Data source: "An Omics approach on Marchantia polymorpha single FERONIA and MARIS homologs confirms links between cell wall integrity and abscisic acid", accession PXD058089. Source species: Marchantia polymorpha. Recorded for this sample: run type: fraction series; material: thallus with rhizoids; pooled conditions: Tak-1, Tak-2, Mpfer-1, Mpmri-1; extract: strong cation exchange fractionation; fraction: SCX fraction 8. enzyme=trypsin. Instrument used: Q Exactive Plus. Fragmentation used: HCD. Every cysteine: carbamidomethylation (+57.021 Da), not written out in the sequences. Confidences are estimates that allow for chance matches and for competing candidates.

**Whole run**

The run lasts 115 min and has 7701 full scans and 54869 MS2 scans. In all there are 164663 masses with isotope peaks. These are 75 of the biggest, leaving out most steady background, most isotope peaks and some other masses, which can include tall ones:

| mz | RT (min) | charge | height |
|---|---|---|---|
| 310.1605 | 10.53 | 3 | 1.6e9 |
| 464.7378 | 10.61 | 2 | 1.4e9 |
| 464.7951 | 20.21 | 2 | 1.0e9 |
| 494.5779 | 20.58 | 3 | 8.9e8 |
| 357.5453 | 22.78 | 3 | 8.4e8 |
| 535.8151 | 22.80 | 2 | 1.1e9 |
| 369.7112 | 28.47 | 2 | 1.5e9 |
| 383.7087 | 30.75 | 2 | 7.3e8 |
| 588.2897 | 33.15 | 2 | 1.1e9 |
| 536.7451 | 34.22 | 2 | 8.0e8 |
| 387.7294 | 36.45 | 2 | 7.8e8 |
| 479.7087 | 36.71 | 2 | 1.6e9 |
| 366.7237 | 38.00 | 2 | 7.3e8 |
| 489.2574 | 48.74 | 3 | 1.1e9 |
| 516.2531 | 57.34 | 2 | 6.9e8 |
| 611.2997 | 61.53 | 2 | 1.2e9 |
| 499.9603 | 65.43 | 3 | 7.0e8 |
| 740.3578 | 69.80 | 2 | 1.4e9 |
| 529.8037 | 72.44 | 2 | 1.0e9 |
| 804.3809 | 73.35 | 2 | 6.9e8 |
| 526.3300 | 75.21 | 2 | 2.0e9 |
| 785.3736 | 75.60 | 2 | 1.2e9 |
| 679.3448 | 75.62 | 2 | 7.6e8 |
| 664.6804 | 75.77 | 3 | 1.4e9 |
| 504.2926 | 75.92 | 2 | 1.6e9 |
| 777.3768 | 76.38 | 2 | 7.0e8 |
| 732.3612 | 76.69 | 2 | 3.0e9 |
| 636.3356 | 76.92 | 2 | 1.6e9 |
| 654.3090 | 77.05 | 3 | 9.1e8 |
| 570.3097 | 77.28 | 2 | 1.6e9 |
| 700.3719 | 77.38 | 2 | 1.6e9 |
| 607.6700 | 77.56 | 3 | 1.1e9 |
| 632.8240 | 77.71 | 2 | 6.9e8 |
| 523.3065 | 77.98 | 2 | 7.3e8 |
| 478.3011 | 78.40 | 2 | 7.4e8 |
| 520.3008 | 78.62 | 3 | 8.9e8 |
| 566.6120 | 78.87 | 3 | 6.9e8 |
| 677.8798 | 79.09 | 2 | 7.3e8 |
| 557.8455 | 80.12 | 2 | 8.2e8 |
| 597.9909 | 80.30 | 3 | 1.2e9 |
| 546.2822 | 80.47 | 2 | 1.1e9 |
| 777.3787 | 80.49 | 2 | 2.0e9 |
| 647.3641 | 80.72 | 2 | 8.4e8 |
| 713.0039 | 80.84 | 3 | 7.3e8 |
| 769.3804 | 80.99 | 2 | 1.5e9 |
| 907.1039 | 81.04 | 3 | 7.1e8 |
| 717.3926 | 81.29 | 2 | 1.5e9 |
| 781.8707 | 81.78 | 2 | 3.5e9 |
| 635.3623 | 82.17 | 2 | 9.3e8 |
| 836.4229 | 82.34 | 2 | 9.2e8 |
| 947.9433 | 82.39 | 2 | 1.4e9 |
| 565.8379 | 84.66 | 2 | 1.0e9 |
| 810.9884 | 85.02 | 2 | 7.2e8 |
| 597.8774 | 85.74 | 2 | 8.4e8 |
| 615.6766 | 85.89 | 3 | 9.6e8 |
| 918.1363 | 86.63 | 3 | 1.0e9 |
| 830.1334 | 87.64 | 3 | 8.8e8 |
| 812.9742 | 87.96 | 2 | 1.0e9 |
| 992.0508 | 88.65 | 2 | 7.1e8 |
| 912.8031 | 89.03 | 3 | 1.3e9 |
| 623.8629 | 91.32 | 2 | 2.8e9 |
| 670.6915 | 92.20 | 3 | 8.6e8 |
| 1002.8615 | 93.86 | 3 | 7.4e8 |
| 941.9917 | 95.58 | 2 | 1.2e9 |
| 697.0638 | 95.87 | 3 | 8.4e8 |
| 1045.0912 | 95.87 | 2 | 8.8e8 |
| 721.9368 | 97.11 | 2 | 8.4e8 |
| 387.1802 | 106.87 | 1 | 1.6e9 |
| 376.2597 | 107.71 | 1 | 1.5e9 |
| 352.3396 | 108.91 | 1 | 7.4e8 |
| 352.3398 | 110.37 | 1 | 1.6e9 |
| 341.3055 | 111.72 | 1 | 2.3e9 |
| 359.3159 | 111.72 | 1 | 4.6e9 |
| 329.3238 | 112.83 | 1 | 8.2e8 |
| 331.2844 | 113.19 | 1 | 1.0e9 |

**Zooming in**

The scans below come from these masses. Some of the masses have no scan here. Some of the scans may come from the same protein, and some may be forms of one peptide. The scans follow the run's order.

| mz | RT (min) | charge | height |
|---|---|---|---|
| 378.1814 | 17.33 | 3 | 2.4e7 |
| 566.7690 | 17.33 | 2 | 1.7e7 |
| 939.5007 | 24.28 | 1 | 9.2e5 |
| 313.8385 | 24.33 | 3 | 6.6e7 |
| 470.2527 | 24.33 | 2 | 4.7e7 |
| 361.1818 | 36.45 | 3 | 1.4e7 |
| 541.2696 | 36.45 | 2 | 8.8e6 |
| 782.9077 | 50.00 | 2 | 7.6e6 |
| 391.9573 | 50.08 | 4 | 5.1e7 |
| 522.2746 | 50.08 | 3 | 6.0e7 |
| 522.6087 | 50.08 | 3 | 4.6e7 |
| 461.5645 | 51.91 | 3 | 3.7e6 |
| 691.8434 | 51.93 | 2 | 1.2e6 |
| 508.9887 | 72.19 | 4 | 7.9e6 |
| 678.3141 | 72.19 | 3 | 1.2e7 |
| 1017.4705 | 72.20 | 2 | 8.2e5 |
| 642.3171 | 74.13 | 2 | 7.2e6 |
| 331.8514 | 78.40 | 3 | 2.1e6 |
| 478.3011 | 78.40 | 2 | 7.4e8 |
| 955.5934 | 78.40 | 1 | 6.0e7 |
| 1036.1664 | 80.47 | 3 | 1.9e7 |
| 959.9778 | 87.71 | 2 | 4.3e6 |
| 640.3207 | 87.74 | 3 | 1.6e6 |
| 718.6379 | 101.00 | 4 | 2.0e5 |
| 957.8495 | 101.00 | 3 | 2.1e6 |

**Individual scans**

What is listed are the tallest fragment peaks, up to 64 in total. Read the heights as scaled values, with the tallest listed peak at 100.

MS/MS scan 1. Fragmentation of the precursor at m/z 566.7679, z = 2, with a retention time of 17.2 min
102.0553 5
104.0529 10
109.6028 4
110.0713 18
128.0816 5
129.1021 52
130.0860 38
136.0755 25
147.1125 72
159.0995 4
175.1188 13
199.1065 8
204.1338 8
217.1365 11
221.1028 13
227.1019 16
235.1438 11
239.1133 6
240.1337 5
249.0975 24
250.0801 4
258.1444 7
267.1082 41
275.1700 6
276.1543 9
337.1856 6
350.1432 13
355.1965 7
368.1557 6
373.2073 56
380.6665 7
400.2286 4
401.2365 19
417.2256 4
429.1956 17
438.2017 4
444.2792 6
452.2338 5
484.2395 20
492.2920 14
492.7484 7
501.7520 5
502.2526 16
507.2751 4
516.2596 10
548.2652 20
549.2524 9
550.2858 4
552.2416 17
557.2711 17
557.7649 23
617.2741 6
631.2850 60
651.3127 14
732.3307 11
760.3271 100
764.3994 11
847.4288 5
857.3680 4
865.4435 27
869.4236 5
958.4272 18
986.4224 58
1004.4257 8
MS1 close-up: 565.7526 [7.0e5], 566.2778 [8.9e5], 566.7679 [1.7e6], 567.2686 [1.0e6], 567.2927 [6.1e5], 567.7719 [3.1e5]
Fragment ions: 760.3271 [b_6] | 147.1125 [y_1] | 631.2850 [b_5] | 986.4224 [b_8] | 373.2073 [y_3] | 129.1021 [y_1-H2O] | 130.0860 [y_1-NH3] | 557.7649 [parent-H2O^2] | 484.2395 [y_4-H2O] | 401.2365 [b_3] | 958.4272 [a_8] | 429.1956 [b_7^2] | 502.2526 [y_4] | 227.1019 [internal EP] | 732.3307 [a_6] | 217.1365 [a_2] | 516.2596 [b_4] | 104.0529 [immonium M] | 276.1543 [y_2] | 199.1065 [internal EP-CO] | 258.1444 [y_2-H2O] | 380.6665 [b_6^2] | 355.1965 [y_3-H2O] | 617.2741 [y_5] | 102.0553 [immonium E]
Best hit: MLRDDEPEK
Conf.: 99%

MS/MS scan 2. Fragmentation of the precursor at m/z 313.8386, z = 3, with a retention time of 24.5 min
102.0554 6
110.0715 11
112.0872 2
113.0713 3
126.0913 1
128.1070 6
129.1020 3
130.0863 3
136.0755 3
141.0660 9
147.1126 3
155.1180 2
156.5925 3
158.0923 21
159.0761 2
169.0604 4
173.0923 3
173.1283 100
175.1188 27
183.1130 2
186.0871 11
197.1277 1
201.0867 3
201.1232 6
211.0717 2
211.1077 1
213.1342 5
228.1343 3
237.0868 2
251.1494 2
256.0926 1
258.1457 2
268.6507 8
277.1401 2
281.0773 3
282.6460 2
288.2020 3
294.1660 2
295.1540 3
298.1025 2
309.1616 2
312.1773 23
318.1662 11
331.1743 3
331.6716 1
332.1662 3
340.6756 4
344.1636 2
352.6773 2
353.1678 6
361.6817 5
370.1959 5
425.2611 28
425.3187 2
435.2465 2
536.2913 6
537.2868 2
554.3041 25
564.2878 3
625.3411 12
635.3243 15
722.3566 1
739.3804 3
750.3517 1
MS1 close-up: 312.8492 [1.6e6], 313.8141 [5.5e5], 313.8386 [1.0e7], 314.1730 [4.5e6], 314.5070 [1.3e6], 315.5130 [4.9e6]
Fragment ions: 173.1283 [a_2] | 425.2611 [y_3] | 175.1188 [y_1] | 554.3041 [y_4] | 312.1773 [y_2] | 158.0923 [y_1-NH3] | 625.3411 [y_5] | 110.0715 [immonium H] | 186.0871 [internal NA] | 268.6507 [y_4-H2O^2] | 201.1232 [b_2] | 102.0554 [immonium E] | 536.2913 [y_4-H2O] | 370.1959 [y_6^2] | 361.6817 [y_6-NH3^2] | 213.1342 [y_3^2] | 739.3804 [y_6] | 156.5925 [y_2^2] | 295.1540 [y_2-NH3] | 173.0923 [internal AE-CO] | 201.0867 [internal AE] | 228.1343 [internal LN] | 183.1130 [b_2-H2O] | 112.0872 [immonium R-NH3] | 251.1494 [internal IH] | 294.1660 [y_2-H2O] | 722.3566 [y_6-NH3]
Best hit: SLNAEIHR
Conf.: 99%

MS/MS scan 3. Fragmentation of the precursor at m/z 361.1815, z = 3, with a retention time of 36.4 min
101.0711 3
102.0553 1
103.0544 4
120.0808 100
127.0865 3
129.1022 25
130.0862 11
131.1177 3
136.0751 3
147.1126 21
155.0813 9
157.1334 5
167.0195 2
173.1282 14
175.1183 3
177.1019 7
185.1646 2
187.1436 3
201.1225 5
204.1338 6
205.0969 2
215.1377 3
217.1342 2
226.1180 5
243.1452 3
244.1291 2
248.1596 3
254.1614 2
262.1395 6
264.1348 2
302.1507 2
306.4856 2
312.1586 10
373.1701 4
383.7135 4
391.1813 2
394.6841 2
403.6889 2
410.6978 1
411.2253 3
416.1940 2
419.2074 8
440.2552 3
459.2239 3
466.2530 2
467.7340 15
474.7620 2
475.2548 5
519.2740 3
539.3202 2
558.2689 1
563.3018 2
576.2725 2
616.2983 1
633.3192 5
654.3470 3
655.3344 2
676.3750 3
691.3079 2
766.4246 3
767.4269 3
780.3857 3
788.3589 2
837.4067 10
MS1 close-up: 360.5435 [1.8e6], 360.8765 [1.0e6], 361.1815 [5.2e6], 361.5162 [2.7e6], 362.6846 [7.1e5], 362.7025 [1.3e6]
Fragment ions: 120.0808 [immonium F] | 129.1022 [y_1-H2O] | 147.1126 [y_1] | 467.7340 [y_8^2] | 130.0862 [y_1-NH3] | 837.4067 [y_7] | 312.1586 [y_8^3] | 155.0813 [internal PG] | 419.2074 [y_7^2] | 177.1019 [internal GF-CO] | 262.1395 [y_2] | 633.3192 [y_5] | 373.1701 [y_3-H2O] | 780.3857 [y_6] | 127.0865 [internal PG-CO] | 459.2239 [y_8-NH3^2] | 243.1452 [internal NK] | 519.2740 [y_4] | 391.1813 [y_3] | 217.1342 [a_2] | 244.1291 [y_2-H2O] | 302.1507 [b_3] | 205.0969 [internal GF] | 416.1940 [internal PGFN] | 102.0553 [immonium E] | 410.6978 [b_7^2] | 616.2983 [y_5-NH3]
Best hit: FPGFNKEDK
Conf.: 99%

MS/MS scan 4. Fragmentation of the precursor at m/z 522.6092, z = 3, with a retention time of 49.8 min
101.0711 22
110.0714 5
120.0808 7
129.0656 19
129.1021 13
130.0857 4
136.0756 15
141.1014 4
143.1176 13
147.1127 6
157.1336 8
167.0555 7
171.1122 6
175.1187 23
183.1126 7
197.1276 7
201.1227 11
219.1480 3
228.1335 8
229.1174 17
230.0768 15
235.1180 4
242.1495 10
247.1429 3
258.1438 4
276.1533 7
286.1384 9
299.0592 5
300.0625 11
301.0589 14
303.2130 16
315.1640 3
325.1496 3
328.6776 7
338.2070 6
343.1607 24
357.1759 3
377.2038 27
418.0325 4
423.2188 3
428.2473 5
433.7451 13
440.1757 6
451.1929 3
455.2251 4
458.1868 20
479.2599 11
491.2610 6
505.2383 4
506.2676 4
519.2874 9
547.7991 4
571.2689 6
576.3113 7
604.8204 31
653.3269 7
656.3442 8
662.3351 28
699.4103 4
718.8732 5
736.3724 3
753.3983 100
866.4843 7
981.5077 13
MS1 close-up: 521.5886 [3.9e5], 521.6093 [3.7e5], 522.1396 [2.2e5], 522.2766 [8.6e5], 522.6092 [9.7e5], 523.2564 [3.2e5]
Fragment ions: 753.3983 [y_6] | 604.8204 [y_11^2] | 662.3351 [y_12^2] | 377.2038 [y_6^2] | 343.1607 [internal LDGG] | 175.1187 [y_1] | 101.0711 [a_2] | 129.0656 [b_2] | 229.1174 [internal LD] | 303.2130 [y_2] | 230.0768 [internal DGG] | 433.7451 [y_7^2] | 143.1176 [internal GL-CO] | 981.5077 [y_8] | 201.1227 [internal LD-CO] | 242.1495 [b_3] | 286.1384 [internal LDG] | 519.2874 [y_4] | 228.1335 [internal GGL] | 656.3442 [y_5] | 328.6776 [y_5^2] | 866.4843 [y_7] | 576.3113 [y_10^2] | 653.3269 [y_12-H2O^2] | 171.1122 [internal GL] | 491.2610 [y_8^2] | 718.8732 [y_13^2] | 110.0714 [immonium H] | 235.1180 [internal PH] | 547.7991 [y_9^2] | 258.1438 [internal EK] | 357.1759 [b_4] | 736.3724 [y_6-NH3] | 451.1929 [internal PHSE]
Best hit: GALDGGLDIPHSEKR at M+1
Conf.: 99%

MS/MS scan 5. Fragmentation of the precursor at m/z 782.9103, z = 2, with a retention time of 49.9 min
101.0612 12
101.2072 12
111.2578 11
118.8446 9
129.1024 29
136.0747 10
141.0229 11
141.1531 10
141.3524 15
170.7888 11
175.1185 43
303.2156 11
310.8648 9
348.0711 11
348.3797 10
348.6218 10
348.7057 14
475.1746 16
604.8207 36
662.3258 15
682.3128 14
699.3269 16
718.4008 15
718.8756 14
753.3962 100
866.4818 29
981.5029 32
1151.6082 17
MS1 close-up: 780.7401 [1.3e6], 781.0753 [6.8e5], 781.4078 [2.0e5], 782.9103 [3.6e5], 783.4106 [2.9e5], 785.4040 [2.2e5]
Fragment ions: 753.3962 [y_6] | 175.1185 [y_1] | 604.8207 [y_11^2] | 981.5029 [y_8] | 866.4818 [y_7] | 1151.6082 [y_10] | 699.3269 [b_8] | 662.3258 [y_12^2] | 718.8756 [y_13^2] | 303.2156 [y_2]
Best hit: GALDGGLDIPHSEKR
Conf.: 99%

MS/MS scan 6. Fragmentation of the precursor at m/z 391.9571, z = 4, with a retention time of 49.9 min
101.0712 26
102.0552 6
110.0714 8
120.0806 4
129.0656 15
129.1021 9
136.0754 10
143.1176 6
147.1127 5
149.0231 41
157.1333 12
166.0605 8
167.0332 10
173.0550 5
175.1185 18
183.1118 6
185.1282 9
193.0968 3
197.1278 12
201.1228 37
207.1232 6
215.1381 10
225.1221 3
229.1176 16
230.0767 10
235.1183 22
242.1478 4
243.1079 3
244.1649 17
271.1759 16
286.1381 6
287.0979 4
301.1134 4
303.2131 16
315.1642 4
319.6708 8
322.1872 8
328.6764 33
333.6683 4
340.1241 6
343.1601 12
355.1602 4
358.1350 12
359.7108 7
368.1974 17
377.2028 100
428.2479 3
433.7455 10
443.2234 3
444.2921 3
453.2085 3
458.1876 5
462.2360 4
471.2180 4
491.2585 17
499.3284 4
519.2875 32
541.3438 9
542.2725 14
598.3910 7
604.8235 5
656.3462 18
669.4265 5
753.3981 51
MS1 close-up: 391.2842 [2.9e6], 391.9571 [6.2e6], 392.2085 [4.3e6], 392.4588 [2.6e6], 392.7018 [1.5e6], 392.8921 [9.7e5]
The same neutral mass as scan 5, at another charge and at about the same time. The peaks in common include that scan's y_1, y_2, y_6 and y_11^2.
Fragment ions: 377.2028 [y_6^2] | 753.3981 [y_6] | 201.1228 [internal LD-CO] | 328.6764 [y_5^2] | 519.2875 [y_4] | 101.0712 [a_2] | 235.1183 [internal PH] | 175.1185 [y_1] | 656.3462 [y_5] | 368.1974 [y_6-H2O^2] | 491.2585 [y_8^2] | 303.2131 [y_2] | 229.1176 [internal LD] | 129.0656 [b_2] | 343.1601 [internal LDGG] | 157.1333 [internal AL-CO] | 433.7455 [y_7^2] | 230.0767 [internal DGG] | 185.1282 [internal AL] | 110.0714 [immonium H] | 319.6708 [y_5-H2O^2] | 286.1381 [internal LDG] | 207.1232 [internal PH-CO] | 102.0552 [immonium E] | 173.0550 [internal DG] | 604.8235 [y_11^2] | 242.1478 [b_3] | 471.2180 [b_6] | 443.2234 [a_6] | 453.2085 [b_6-H2O]
Best hit: GALDGGLDIPHSEKR
Conf.: 99%

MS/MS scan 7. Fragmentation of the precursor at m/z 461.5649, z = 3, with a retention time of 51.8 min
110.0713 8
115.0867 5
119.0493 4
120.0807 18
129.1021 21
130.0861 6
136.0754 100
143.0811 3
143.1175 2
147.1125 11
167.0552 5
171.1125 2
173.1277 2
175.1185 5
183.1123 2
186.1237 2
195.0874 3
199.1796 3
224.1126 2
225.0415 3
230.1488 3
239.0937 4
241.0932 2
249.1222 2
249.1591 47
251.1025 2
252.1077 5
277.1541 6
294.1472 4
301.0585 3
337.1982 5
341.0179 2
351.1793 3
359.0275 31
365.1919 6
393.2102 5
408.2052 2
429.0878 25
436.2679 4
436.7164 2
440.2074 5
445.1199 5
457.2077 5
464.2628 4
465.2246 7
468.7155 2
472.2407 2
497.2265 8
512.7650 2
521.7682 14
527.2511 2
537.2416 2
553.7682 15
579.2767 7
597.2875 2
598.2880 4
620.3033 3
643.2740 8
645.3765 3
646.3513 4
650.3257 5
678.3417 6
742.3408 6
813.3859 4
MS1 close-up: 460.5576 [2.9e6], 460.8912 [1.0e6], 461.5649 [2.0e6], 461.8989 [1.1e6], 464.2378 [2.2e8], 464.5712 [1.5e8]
Fragment ions: 136.0754 [immonium Y] | 249.1591 [a_2] | 129.1021 [y_1-H2O] | 553.7682 [y_10^2] | 521.7682 [y_10-CH4SO^2] | 147.1125 [y_1] | 497.2265 [y_9^2] | 110.0713 [immonium H] | 643.2740 [y_5] | 465.2246 [y_9-CH4SO^2] | 579.2767 [y_5-CH4SO] | 277.1541 [b_2] | 365.1919 [internal LGGH] | 130.0861 [y_1-NH3] | 678.3417 [y_6-CH4SO] | 742.3408 [y_6] | 440.2074 [y_7^2] | 393.2102 [y_3-CH4SO] | 252.1077 [internal GGH] | 457.2077 [y_3] | 294.1472 [y_2] | 195.0874 [internal GH] | 351.1793 [internal GGHV] | 230.1488 [y_2-CH4SO] | 408.2052 [y_7-CH4SO^2] | 468.7155 [y_8^2] | 143.1175 [internal LG-CO] | 436.7164 [y_8-CH4SO^2] | 171.1125 [internal LG]
Best hit: YILGGHVADYM(+15.99)K
Conf.: 99%

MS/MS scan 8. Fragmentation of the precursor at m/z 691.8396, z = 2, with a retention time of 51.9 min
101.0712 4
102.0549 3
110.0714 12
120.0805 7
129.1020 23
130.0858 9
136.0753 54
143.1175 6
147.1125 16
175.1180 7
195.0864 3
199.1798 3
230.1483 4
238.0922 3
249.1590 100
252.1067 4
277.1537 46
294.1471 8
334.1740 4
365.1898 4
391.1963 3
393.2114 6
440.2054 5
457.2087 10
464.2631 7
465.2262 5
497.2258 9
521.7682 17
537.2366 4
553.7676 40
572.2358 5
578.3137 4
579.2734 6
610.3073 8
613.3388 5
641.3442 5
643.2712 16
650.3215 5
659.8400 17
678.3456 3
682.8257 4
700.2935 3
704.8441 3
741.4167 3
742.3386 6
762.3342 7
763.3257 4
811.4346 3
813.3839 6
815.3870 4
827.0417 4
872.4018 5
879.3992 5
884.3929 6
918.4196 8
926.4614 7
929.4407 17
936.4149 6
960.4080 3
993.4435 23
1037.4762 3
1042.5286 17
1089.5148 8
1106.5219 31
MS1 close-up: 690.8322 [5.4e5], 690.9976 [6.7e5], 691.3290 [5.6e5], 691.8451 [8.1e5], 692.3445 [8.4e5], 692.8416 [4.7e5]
The same neutral mass as scan 7, in a different charge state and at about the same time. Recurring here: that scan's y_1, y_2, y_3, y_5, y_6, y_7^2, y_9^2 and y_10^2.
Fragment ions: 249.1590 [a_2] | 136.0753 [immonium Y] | 277.1537 [b_2] | 553.7676 [y_10^2] | 1106.5219 [y_10] | 993.4435 [y_9] | 129.1020 [y_1-H2O] | 521.7682 [y_10-CH4SO^2] | 1042.5286 [y_10-CH4SO] | 659.8400 [parent-CH4SO^2] | 929.4407 [y_9-CH4SO] | 147.1125 [y_1] | 643.2712 [y_5] | 110.0714 [immonium H] | 457.2087 [y_3] | 497.2258 [y_9^2] | 130.0858 [y_1-NH3] | 610.3073 [y_11^2] | 294.1471 [y_2] | 1089.5148 [b_10] | 918.4196 [y_8-H2O] | 926.4614 [b_9] | 936.4149 [y_8] | 579.2734 [y_5-CH4SO] | 742.3386 [y_6] | 393.2114 [y_3-CH4SO] | 879.3992 [y_7] | 465.2262 [y_9-CH4SO^2] | 613.3388 [a_6] | 440.2054 [y_7^2] | 572.2358 [y_4] | 641.3442 [b_6] | 230.1483 [y_2-CH4SO] | 252.1067 [internal GGH] | 365.1898 [internal LGGH] | 682.8257 [parent-H2O^2] | 678.3456 [y_6-CH4SO] | 811.4346 [b_8] | 195.0864 [internal GH]
Best hit: YILGGHVADYM(+15.99)K
Conf.: 99%

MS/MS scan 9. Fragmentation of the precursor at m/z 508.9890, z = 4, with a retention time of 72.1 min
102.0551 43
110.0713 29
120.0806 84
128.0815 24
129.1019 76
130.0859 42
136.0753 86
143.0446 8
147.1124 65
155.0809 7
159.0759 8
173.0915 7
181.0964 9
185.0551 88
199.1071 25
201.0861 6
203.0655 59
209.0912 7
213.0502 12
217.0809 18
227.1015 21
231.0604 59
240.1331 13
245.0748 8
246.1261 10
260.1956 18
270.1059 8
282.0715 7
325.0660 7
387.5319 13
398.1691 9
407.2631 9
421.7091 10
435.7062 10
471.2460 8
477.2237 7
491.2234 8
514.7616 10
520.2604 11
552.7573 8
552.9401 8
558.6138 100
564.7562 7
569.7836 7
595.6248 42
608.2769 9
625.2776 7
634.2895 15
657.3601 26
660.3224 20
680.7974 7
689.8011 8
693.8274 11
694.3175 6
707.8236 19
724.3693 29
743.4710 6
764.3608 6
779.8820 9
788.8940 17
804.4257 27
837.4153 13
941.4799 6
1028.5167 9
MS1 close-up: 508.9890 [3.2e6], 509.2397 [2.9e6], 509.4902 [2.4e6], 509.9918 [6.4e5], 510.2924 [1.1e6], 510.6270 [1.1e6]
Fragment ions: 558.6138 [y_13^3] | 136.0753 [immonium Y] | 120.0806 [immonium F] | 129.1019 [y_1-H2O] | 147.1124 [y_1] | 231.0604 [b_2] | 203.0655 [a_2] | 102.0551 [immonium E] | 130.0859 [y_1-NH3] | 724.3693 [y_11^2] | 110.0713 [immonium H] | 804.4257 [y_6] | 657.3601 [y_5] | 199.1071 [internal EP-CO] | 227.1015 [internal EP] | 660.3224 [y_10^2] | 217.0809 [internal DE-CO] | 260.1956 [y_2] | 788.8940 [y_12^2] | 837.4153 [y_13^2] | 213.0502 [b_2-H2O] | 514.7616 [y_8^2] | 1028.5167 [y_8] | 398.1691 [internal FSY] | 779.8820 [y_12-H2O^2] | 407.2631 [y_3] | 245.0748 [internal DE] | 471.2460 [y_7^2] | 209.0912 [internal EP-H2O] | 569.7836 [y_9-H2O^2] | 941.4799 [y_7]
Best hit: DDEPEKYQSHFSYFIK
Conf.: 99%

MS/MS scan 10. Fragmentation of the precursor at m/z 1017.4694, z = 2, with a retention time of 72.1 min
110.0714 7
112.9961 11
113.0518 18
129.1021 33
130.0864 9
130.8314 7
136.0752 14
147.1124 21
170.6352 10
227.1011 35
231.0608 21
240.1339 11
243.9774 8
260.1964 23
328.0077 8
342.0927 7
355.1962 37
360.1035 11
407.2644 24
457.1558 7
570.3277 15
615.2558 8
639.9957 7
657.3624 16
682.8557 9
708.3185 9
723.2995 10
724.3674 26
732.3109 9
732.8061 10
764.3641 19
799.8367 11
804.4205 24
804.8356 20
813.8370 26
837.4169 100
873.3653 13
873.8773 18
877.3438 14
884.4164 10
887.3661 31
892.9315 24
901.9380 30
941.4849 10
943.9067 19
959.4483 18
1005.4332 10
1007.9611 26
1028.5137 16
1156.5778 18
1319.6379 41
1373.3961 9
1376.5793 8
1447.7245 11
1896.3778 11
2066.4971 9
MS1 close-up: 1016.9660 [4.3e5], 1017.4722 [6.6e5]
Fragment ions: 837.4169 [y_13^2] | 1319.6379 [y_10] | 355.1962 [internal PEK] | 227.1011 [internal EP] | 129.1021 [y_1-H2O] | 887.3661 [b_14^2] | 901.9380 [y_14^2] | 1007.9611 [parent-H2O^2] | 724.3674 [y_11^2] | 813.8370 [b_13^2] | 407.2644 [y_3] | 804.4205 [y_6] | 892.9315 [y_14-H2O^2] | 260.1964 [y_2] | 147.1124 [y_1] | 231.0608 [b_2] | 804.8356 [b_13-H2O^2] | 943.9067 [b_15^2] | 1156.5778 [y_9] | 959.4483 [y_15^2] | 1028.5137 [y_8] | 657.3624 [y_5] | 570.3277 [y_4] | 136.0752 [immonium Y] | 877.3438 [b_7] | 1447.7245 [y_11] | 360.1035 [b_3] | 941.4849 [y_7] | 723.2995 [b_12-H2O^2] | 732.8061 [b_12^2 13C] | 732.3109 [b_12^2] | 130.0864 [y_1-NH3] | 615.2558 [b_10^2] | 1376.5793 [b_11] | 457.1558 [b_4] | 110.0714 [immonium H] | 342.0927 [b_3-H2O]
Best hit: DDEPEKYQSHFSYFIK at M+1
Conf.: 99%

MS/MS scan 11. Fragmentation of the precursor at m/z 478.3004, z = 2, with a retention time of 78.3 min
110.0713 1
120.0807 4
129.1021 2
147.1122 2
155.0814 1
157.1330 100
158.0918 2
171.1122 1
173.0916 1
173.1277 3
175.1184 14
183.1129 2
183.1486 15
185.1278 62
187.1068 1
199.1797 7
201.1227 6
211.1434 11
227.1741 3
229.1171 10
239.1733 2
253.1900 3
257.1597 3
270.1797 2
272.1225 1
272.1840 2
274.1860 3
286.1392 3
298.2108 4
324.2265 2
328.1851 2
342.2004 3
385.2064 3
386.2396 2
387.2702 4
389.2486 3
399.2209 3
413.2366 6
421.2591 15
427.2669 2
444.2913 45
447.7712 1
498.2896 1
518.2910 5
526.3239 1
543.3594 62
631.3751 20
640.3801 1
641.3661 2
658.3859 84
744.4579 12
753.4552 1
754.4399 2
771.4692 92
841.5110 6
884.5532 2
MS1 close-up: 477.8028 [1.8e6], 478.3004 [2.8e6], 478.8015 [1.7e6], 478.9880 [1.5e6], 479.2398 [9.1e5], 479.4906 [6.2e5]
Fragment ions: 157.1330 [a_2] | 771.4692 [y_7] | 658.3859 [y_6] | 185.1278 [b_2] | 543.3594 [y_5] | 444.2913 [y_4] | 175.1184 [y_1] | 229.1171 [internal LD] | 199.1797 [internal LL-CO] | 413.2366 [b_4] | 201.1227 [internal LD-CO] | 387.2702 [y_3] | 298.2108 [b_3] | 342.2004 [internal LLD] | 274.1860 [y_2] | 227.1741 [internal LL] | 257.1597 [y_2-NH3] | 385.2064 [internal LDVG] | 884.5532 [y_8] | 270.1797 [internal VGL] | 427.2669 [y_4-NH3] | 272.1840 [y_5^2] | 328.1851 [internal LDV] | 158.0918 [y_1-NH3] | 386.2396 [y_7^2] | 754.4399 [y_7-NH3] | 171.1122 [internal GL] | 753.4552 [y_7-H2O] | 640.3801 [y_6-H2O] | 272.1225 [internal DVG]
Best hit: ALLDVGLVR
Conf.: 99%

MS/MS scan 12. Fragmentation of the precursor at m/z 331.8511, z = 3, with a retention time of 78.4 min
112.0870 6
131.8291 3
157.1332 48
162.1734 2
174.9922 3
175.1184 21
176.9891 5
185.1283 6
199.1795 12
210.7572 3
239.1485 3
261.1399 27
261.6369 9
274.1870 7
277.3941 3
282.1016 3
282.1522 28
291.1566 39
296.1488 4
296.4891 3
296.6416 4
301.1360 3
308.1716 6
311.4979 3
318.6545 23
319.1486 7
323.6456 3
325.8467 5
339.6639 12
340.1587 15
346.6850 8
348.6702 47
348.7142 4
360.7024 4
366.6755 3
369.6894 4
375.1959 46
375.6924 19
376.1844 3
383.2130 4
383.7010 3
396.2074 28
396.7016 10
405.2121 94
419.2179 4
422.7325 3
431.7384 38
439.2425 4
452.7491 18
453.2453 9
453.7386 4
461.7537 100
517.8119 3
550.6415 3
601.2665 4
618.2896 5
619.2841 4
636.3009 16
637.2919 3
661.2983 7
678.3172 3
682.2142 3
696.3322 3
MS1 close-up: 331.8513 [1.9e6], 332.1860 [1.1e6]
Compared with scan 11, the neutral mass is about 37.95 Da heavier. Recurring here: scan 11's b_2, y_1 and y_2. Shifted by that mass, divided by the ion's charge: that scan's y_6 to 696.3322, y_7^2 to 405.2121.
Fragment ions: 461.7537 [y_8^2] | 405.2121 [y_7^2] | 157.1332 [a_2] | 348.6702 [y_6^2] | 396.2074 [y_7-H2O^2] | 175.1184 [y_1] | 452.7491 [y_8-H2O^2] | 340.1587 [y_6-NH3^2] | 339.6639 [y_6-H2O^2] | 396.7016 [y_7-NH3^2] | 453.2453 [y_8-NH3^2] | 274.1870 [y_2] | 185.1283 [b_2] | 308.1716 [y_8^3] | 112.0870 [immonium R-NH3] | 325.8467 [parent-H2O^3] | 696.3322 [y_6] | 678.3172 [y_6-H2O]
Best hit: ALLDVGLVR with a calcium ion in place of two protons (+37.947 Da) (unlocalised)
Conf.: 75%

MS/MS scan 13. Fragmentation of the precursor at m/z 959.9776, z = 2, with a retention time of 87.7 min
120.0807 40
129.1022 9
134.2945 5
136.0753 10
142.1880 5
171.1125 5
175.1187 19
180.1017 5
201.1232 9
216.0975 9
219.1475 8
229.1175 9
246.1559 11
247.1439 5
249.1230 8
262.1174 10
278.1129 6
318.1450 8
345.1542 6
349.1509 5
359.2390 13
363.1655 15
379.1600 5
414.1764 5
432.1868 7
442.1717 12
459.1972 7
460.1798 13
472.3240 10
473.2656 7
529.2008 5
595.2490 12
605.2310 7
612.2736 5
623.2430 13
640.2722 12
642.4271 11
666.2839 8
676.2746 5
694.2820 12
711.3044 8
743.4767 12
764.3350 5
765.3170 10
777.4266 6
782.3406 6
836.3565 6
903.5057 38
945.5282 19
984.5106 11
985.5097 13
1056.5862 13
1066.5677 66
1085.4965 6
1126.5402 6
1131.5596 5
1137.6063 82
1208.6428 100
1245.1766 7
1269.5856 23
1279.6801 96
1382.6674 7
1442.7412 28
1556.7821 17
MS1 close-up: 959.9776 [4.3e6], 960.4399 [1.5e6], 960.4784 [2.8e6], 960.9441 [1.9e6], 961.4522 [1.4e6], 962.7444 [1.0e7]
Fragment ions: 1208.6428 [y_11] | 1279.6801 [y_12] | 1137.6063 [y_10] | 1066.5677 [y_9] | 120.0807 [immonium F] | 903.5057 [y_8] | 1442.7412 [y_13] | 175.1187 [y_1] | 1556.7821 [y_14] | 363.1655 [b_4] | 359.2390 [y_3] | 623.2430 [b_6-NH3] | 460.1798 [b_5-NH3] | 743.4767 [y_7] | 640.2722 [b_6] | 694.2820 [b_7-NH3] | 246.1559 [y_2] | 642.4271 [y_6] | 472.3240 [y_4] | 765.3170 [b_8-NH3] | 262.1174 [b_3] | 136.0753 [immonium Y] | 216.0975 [internal TN] | 711.3044 [b_7] | 249.1230 [internal FT] | 459.1972 [b_5-H2O] | 432.1868 [internal CTGL] | 278.1129 [internal NY] | 345.1542 [b_4-H2O] | 836.3565 [b_9-NH3] | 782.3406 [b_8] | 379.1600 [internal TNY] | 612.2736 [a_6] | 171.1125 [internal GL] | 764.3350 [b_8-H2O] | 349.1509 [internal NYA]
Best hit: GGFTNYAAAYCTGLLLAR
Conf.: 99%

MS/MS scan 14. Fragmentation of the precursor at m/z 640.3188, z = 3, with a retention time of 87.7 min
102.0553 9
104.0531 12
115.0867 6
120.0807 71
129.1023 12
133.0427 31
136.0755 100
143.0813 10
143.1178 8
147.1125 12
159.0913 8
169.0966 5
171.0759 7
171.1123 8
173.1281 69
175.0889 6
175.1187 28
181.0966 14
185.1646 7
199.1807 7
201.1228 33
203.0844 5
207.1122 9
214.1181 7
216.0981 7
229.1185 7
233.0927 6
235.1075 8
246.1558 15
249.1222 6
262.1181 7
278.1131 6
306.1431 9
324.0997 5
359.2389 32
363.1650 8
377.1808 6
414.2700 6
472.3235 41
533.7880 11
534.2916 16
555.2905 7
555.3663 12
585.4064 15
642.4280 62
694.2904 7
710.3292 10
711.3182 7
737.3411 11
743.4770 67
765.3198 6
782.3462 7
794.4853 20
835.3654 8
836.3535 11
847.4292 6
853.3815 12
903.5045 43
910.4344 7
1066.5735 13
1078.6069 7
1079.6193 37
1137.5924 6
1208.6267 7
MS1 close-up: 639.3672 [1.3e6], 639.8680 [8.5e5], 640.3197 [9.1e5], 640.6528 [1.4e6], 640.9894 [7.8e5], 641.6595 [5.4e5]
The same neutral mass as scan 13, in a different charge state and at about the same time. Shared peaks include scan 13's y_1, y_2, y_3, y_4, y_6, y_7, y_8 and y_9.
Fragment ions: 136.0755 [immonium Y] | 120.0807 [immonium F] | 743.4770 [y_7] | 642.4280 [y_6] | 903.5045 [y_8] | 472.3235 [y_4] | 359.2389 [y_3] | 133.0427 [immonium C(cam)] | 175.1187 [y_1] | 585.4064 [y_5] | 246.1558 [y_2] | 1066.5735 [y_9] | 853.3815 [b_9] | 533.7880 [y_9^2] | 836.3535 [b_9-NH3] | 143.0813 [internal AA] | 306.1431 [internal GFT] | 207.1122 [internal YA-CO] | 143.1178 [internal GL-CO] | 171.1123 [internal GL] | 363.1650 [b_4] | 835.3654 [b_9-H2O] | 235.1075 [internal YA] | 216.0981 [internal TN] | 262.1181 [b_3] | 214.1181 [internal AAA] | 782.3462 [b_8] | 377.1808 [internal YAAA] | 249.1222 [internal FT] | 115.0867 [internal AA-CO] | 765.3198 [b_8-NH3] | 278.1131 [internal NY] | 324.0997 [internal YC]
Best hit: GGFTNYAAAYCTGLLLAR
Conf.: 99%

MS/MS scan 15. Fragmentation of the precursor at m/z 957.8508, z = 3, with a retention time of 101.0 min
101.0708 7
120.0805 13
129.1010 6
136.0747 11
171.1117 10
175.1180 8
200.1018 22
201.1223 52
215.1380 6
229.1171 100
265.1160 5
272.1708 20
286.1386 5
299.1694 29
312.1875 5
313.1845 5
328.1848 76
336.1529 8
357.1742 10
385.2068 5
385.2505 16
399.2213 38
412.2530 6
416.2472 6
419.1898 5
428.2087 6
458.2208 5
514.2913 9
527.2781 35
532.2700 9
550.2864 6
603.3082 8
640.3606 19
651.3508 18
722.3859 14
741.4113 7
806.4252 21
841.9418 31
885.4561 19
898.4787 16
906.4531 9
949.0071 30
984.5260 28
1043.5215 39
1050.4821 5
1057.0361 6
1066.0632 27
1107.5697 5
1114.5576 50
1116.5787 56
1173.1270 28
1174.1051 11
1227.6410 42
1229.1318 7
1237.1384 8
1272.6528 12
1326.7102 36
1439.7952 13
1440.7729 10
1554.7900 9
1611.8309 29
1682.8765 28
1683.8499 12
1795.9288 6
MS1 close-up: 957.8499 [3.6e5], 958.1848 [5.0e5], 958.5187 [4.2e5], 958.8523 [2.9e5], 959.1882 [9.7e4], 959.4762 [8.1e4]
Fragment ions: 229.1171 [b_2] | 328.1848 [b_3] | 1116.5787 [y_21^2] | 201.1223 [a_2] | 1114.5576 [y_10] | 1227.6410 [y_11] | 1043.5215 [y_9] | 399.2213 [b_4] | 1326.7102 [y_12] | 527.2781 [b_5] | 841.9418 [y_16^2] | 949.0071 [y_18^2] | 299.1694 [internal VAQ] | 1611.8309 [y_15] | 1682.8765 [y_16] | 984.5260 [y_19^2] | 1173.1270 [y_22^2] | 1066.0632 [y_20^2] | 200.1018 [internal AQ] | 806.4252 [y_15^2] | 272.1708 [y_2] | 885.4561 [y_7] | 640.3606 [b_6] | 651.3508 [y_5] | 385.2505 [y_3] | 898.4787 [y_17^2] | 722.3859 [y_6] | 1439.7952 [y_13] | 1272.6528 [y_24^2] | 136.0747 [immonium Y] | 357.1742 [internal LAGD] | 171.1117 [internal VA] | 514.2913 [y_4] | 1237.1384 [y_23^2] | 175.1180 [y_1] | 336.1529 [internal TYA] | 741.4113 [b_7] | 101.0708 [immonium Q] | 215.1380 [internal IT] | 412.2530 [internal IVAQ] | 286.1386 [internal GDI] | 385.2068 [internal GDIV] | 313.1845 [internal AQI] | 265.1160 [internal TY] | 1107.5697 [y_21-H2O^2]
Best hit: DIVAQITYATLAGDIVLASAYAHELPR
Conf.: 99%

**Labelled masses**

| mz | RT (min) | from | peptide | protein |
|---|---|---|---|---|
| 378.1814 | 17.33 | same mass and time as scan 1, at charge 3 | MLRDDEPEK | Large ribosomal subunit protein uL18 C-terminal eukaryotes domain-containing protein (A0A176VBC0) |
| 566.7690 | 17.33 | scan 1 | MLRDDEPEK | Large ribosomal subunit protein uL18 C-terminal eukaryotes domain-containing protein (A0A176VBC0) |
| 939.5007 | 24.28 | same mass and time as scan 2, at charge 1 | SLNAEIHR | Large ribosomal subunit protein uL18 C-terminal eukaryotes domain-containing protein (A0A176VBC0) |
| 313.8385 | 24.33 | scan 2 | SLNAEIHR | Large ribosomal subunit protein uL18 C-terminal eukaryotes domain-containing protein (A0A176VBC0) |
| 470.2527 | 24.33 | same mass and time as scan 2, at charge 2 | SLNAEIHR | Large ribosomal subunit protein uL18 C-terminal eukaryotes domain-containing protein (A0A176VBC0) |
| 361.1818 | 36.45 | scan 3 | FPGFNKEDK | Large ribosomal subunit protein uL18 C-terminal eukaryotes domain-containing protein (A0A176VBC0) |
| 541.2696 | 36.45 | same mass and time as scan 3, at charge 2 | FPGFNKEDK | Large ribosomal subunit protein uL18 C-terminal eukaryotes domain-containing protein (A0A176VBC0) |
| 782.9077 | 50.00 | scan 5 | GALDGGLDIPHSEKR | Large ribosomal subunit protein uL18 C-terminal eukaryotes domain-containing protein (A0A176VBC0) |
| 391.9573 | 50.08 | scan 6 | GALDGGLDIPHSEKR | Large ribosomal subunit protein uL18 C-terminal eukaryotes domain-containing protein (A0A176VBC0) |
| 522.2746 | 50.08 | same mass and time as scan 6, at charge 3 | GALDGGLDIPHSEKR | Large ribosomal subunit protein uL18 C-terminal eukaryotes domain-containing protein (A0A176VBC0) |
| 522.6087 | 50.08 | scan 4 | GALDGGLDIPHSEKR at M+1 | Large ribosomal subunit protein uL18 C-terminal eukaryotes domain-containing protein (A0A176VBC0) |
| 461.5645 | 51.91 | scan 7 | YILGGHVADYM(+15.99)K | Large ribosomal subunit protein uL18 C-terminal eukaryotes domain-containing protein (A0A176VBC0) |
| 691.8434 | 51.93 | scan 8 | YILGGHVADYM(+15.99)K | Large ribosomal subunit protein uL18 C-terminal eukaryotes domain-containing protein (A0A176VBC0) |
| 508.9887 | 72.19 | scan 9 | DDEPEKYQSHFSYFIK | Large ribosomal subunit protein uL18 C-terminal eukaryotes domain-containing protein (A0A176VBC0) |
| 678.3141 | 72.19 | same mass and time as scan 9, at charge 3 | DDEPEKYQSHFSYFIK | Large ribosomal subunit protein uL18 C-terminal eukaryotes domain-containing protein (A0A176VBC0) |
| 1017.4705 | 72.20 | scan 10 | DDEPEKYQSHFSYFIK at M+1 | Large ribosomal subunit protein uL18 C-terminal eukaryotes domain-containing protein (A0A176VBC0) |
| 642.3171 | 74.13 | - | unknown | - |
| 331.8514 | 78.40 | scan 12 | ALLDVGLVR plus a calcium ion in place of two protons (+37.947 Da), site not determined (uncertain) | Large ribosomal subunit protein uL18 C-terminal eukaryotes domain-containing protein (A0A176VBC0), if the peptide is right |
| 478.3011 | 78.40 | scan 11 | ALLDVGLVR | Large ribosomal subunit protein uL18 C-terminal eukaryotes domain-containing protein (A0A176VBC0) |
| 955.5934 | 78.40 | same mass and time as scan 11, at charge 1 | ALLDVGLVR | Large ribosomal subunit protein uL18 C-terminal eukaryotes domain-containing protein (A0A176VBC0) |
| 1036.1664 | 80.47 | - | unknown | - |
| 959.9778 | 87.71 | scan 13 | GGFTNYAAAYCTGLLLAR | Large ribosomal subunit protein uL18 C-terminal eukaryotes domain-containing protein (A0A176VBC0) |
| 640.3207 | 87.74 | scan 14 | GGFTNYAAAYCTGLLLAR | Large ribosomal subunit protein uL18 C-terminal eukaryotes domain-containing protein (A0A176VBC0) |
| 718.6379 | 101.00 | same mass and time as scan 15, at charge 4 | DIVAQITYATLAGDIVLASAYAHELPR | Large ribosomal subunit protein uL18 C-terminal eukaryotes domain-containing protein (A0A176VBC0) |
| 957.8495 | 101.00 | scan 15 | DIVAQITYATLAGDIVLASAYAHELPR | Large ribosomal subunit protein uL18 C-terminal eukaryotes domain-containing protein (A0A176VBC0) |

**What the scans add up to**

- Scans 1, 2, 3, 4, 5, 6, 7, 8, 9, 10, 11, 13, 14 and 15: 9 peptides of Large ribosomal subunit protein uL18 C-terminal eukaryotes domain-containing protein (AXG93_406s1560, A0A176VBC0). These scans cover residues 83-109, 114-131, 167-175, 188-219 and 221-251 of its 318 residues. Scan 12 may belong here too.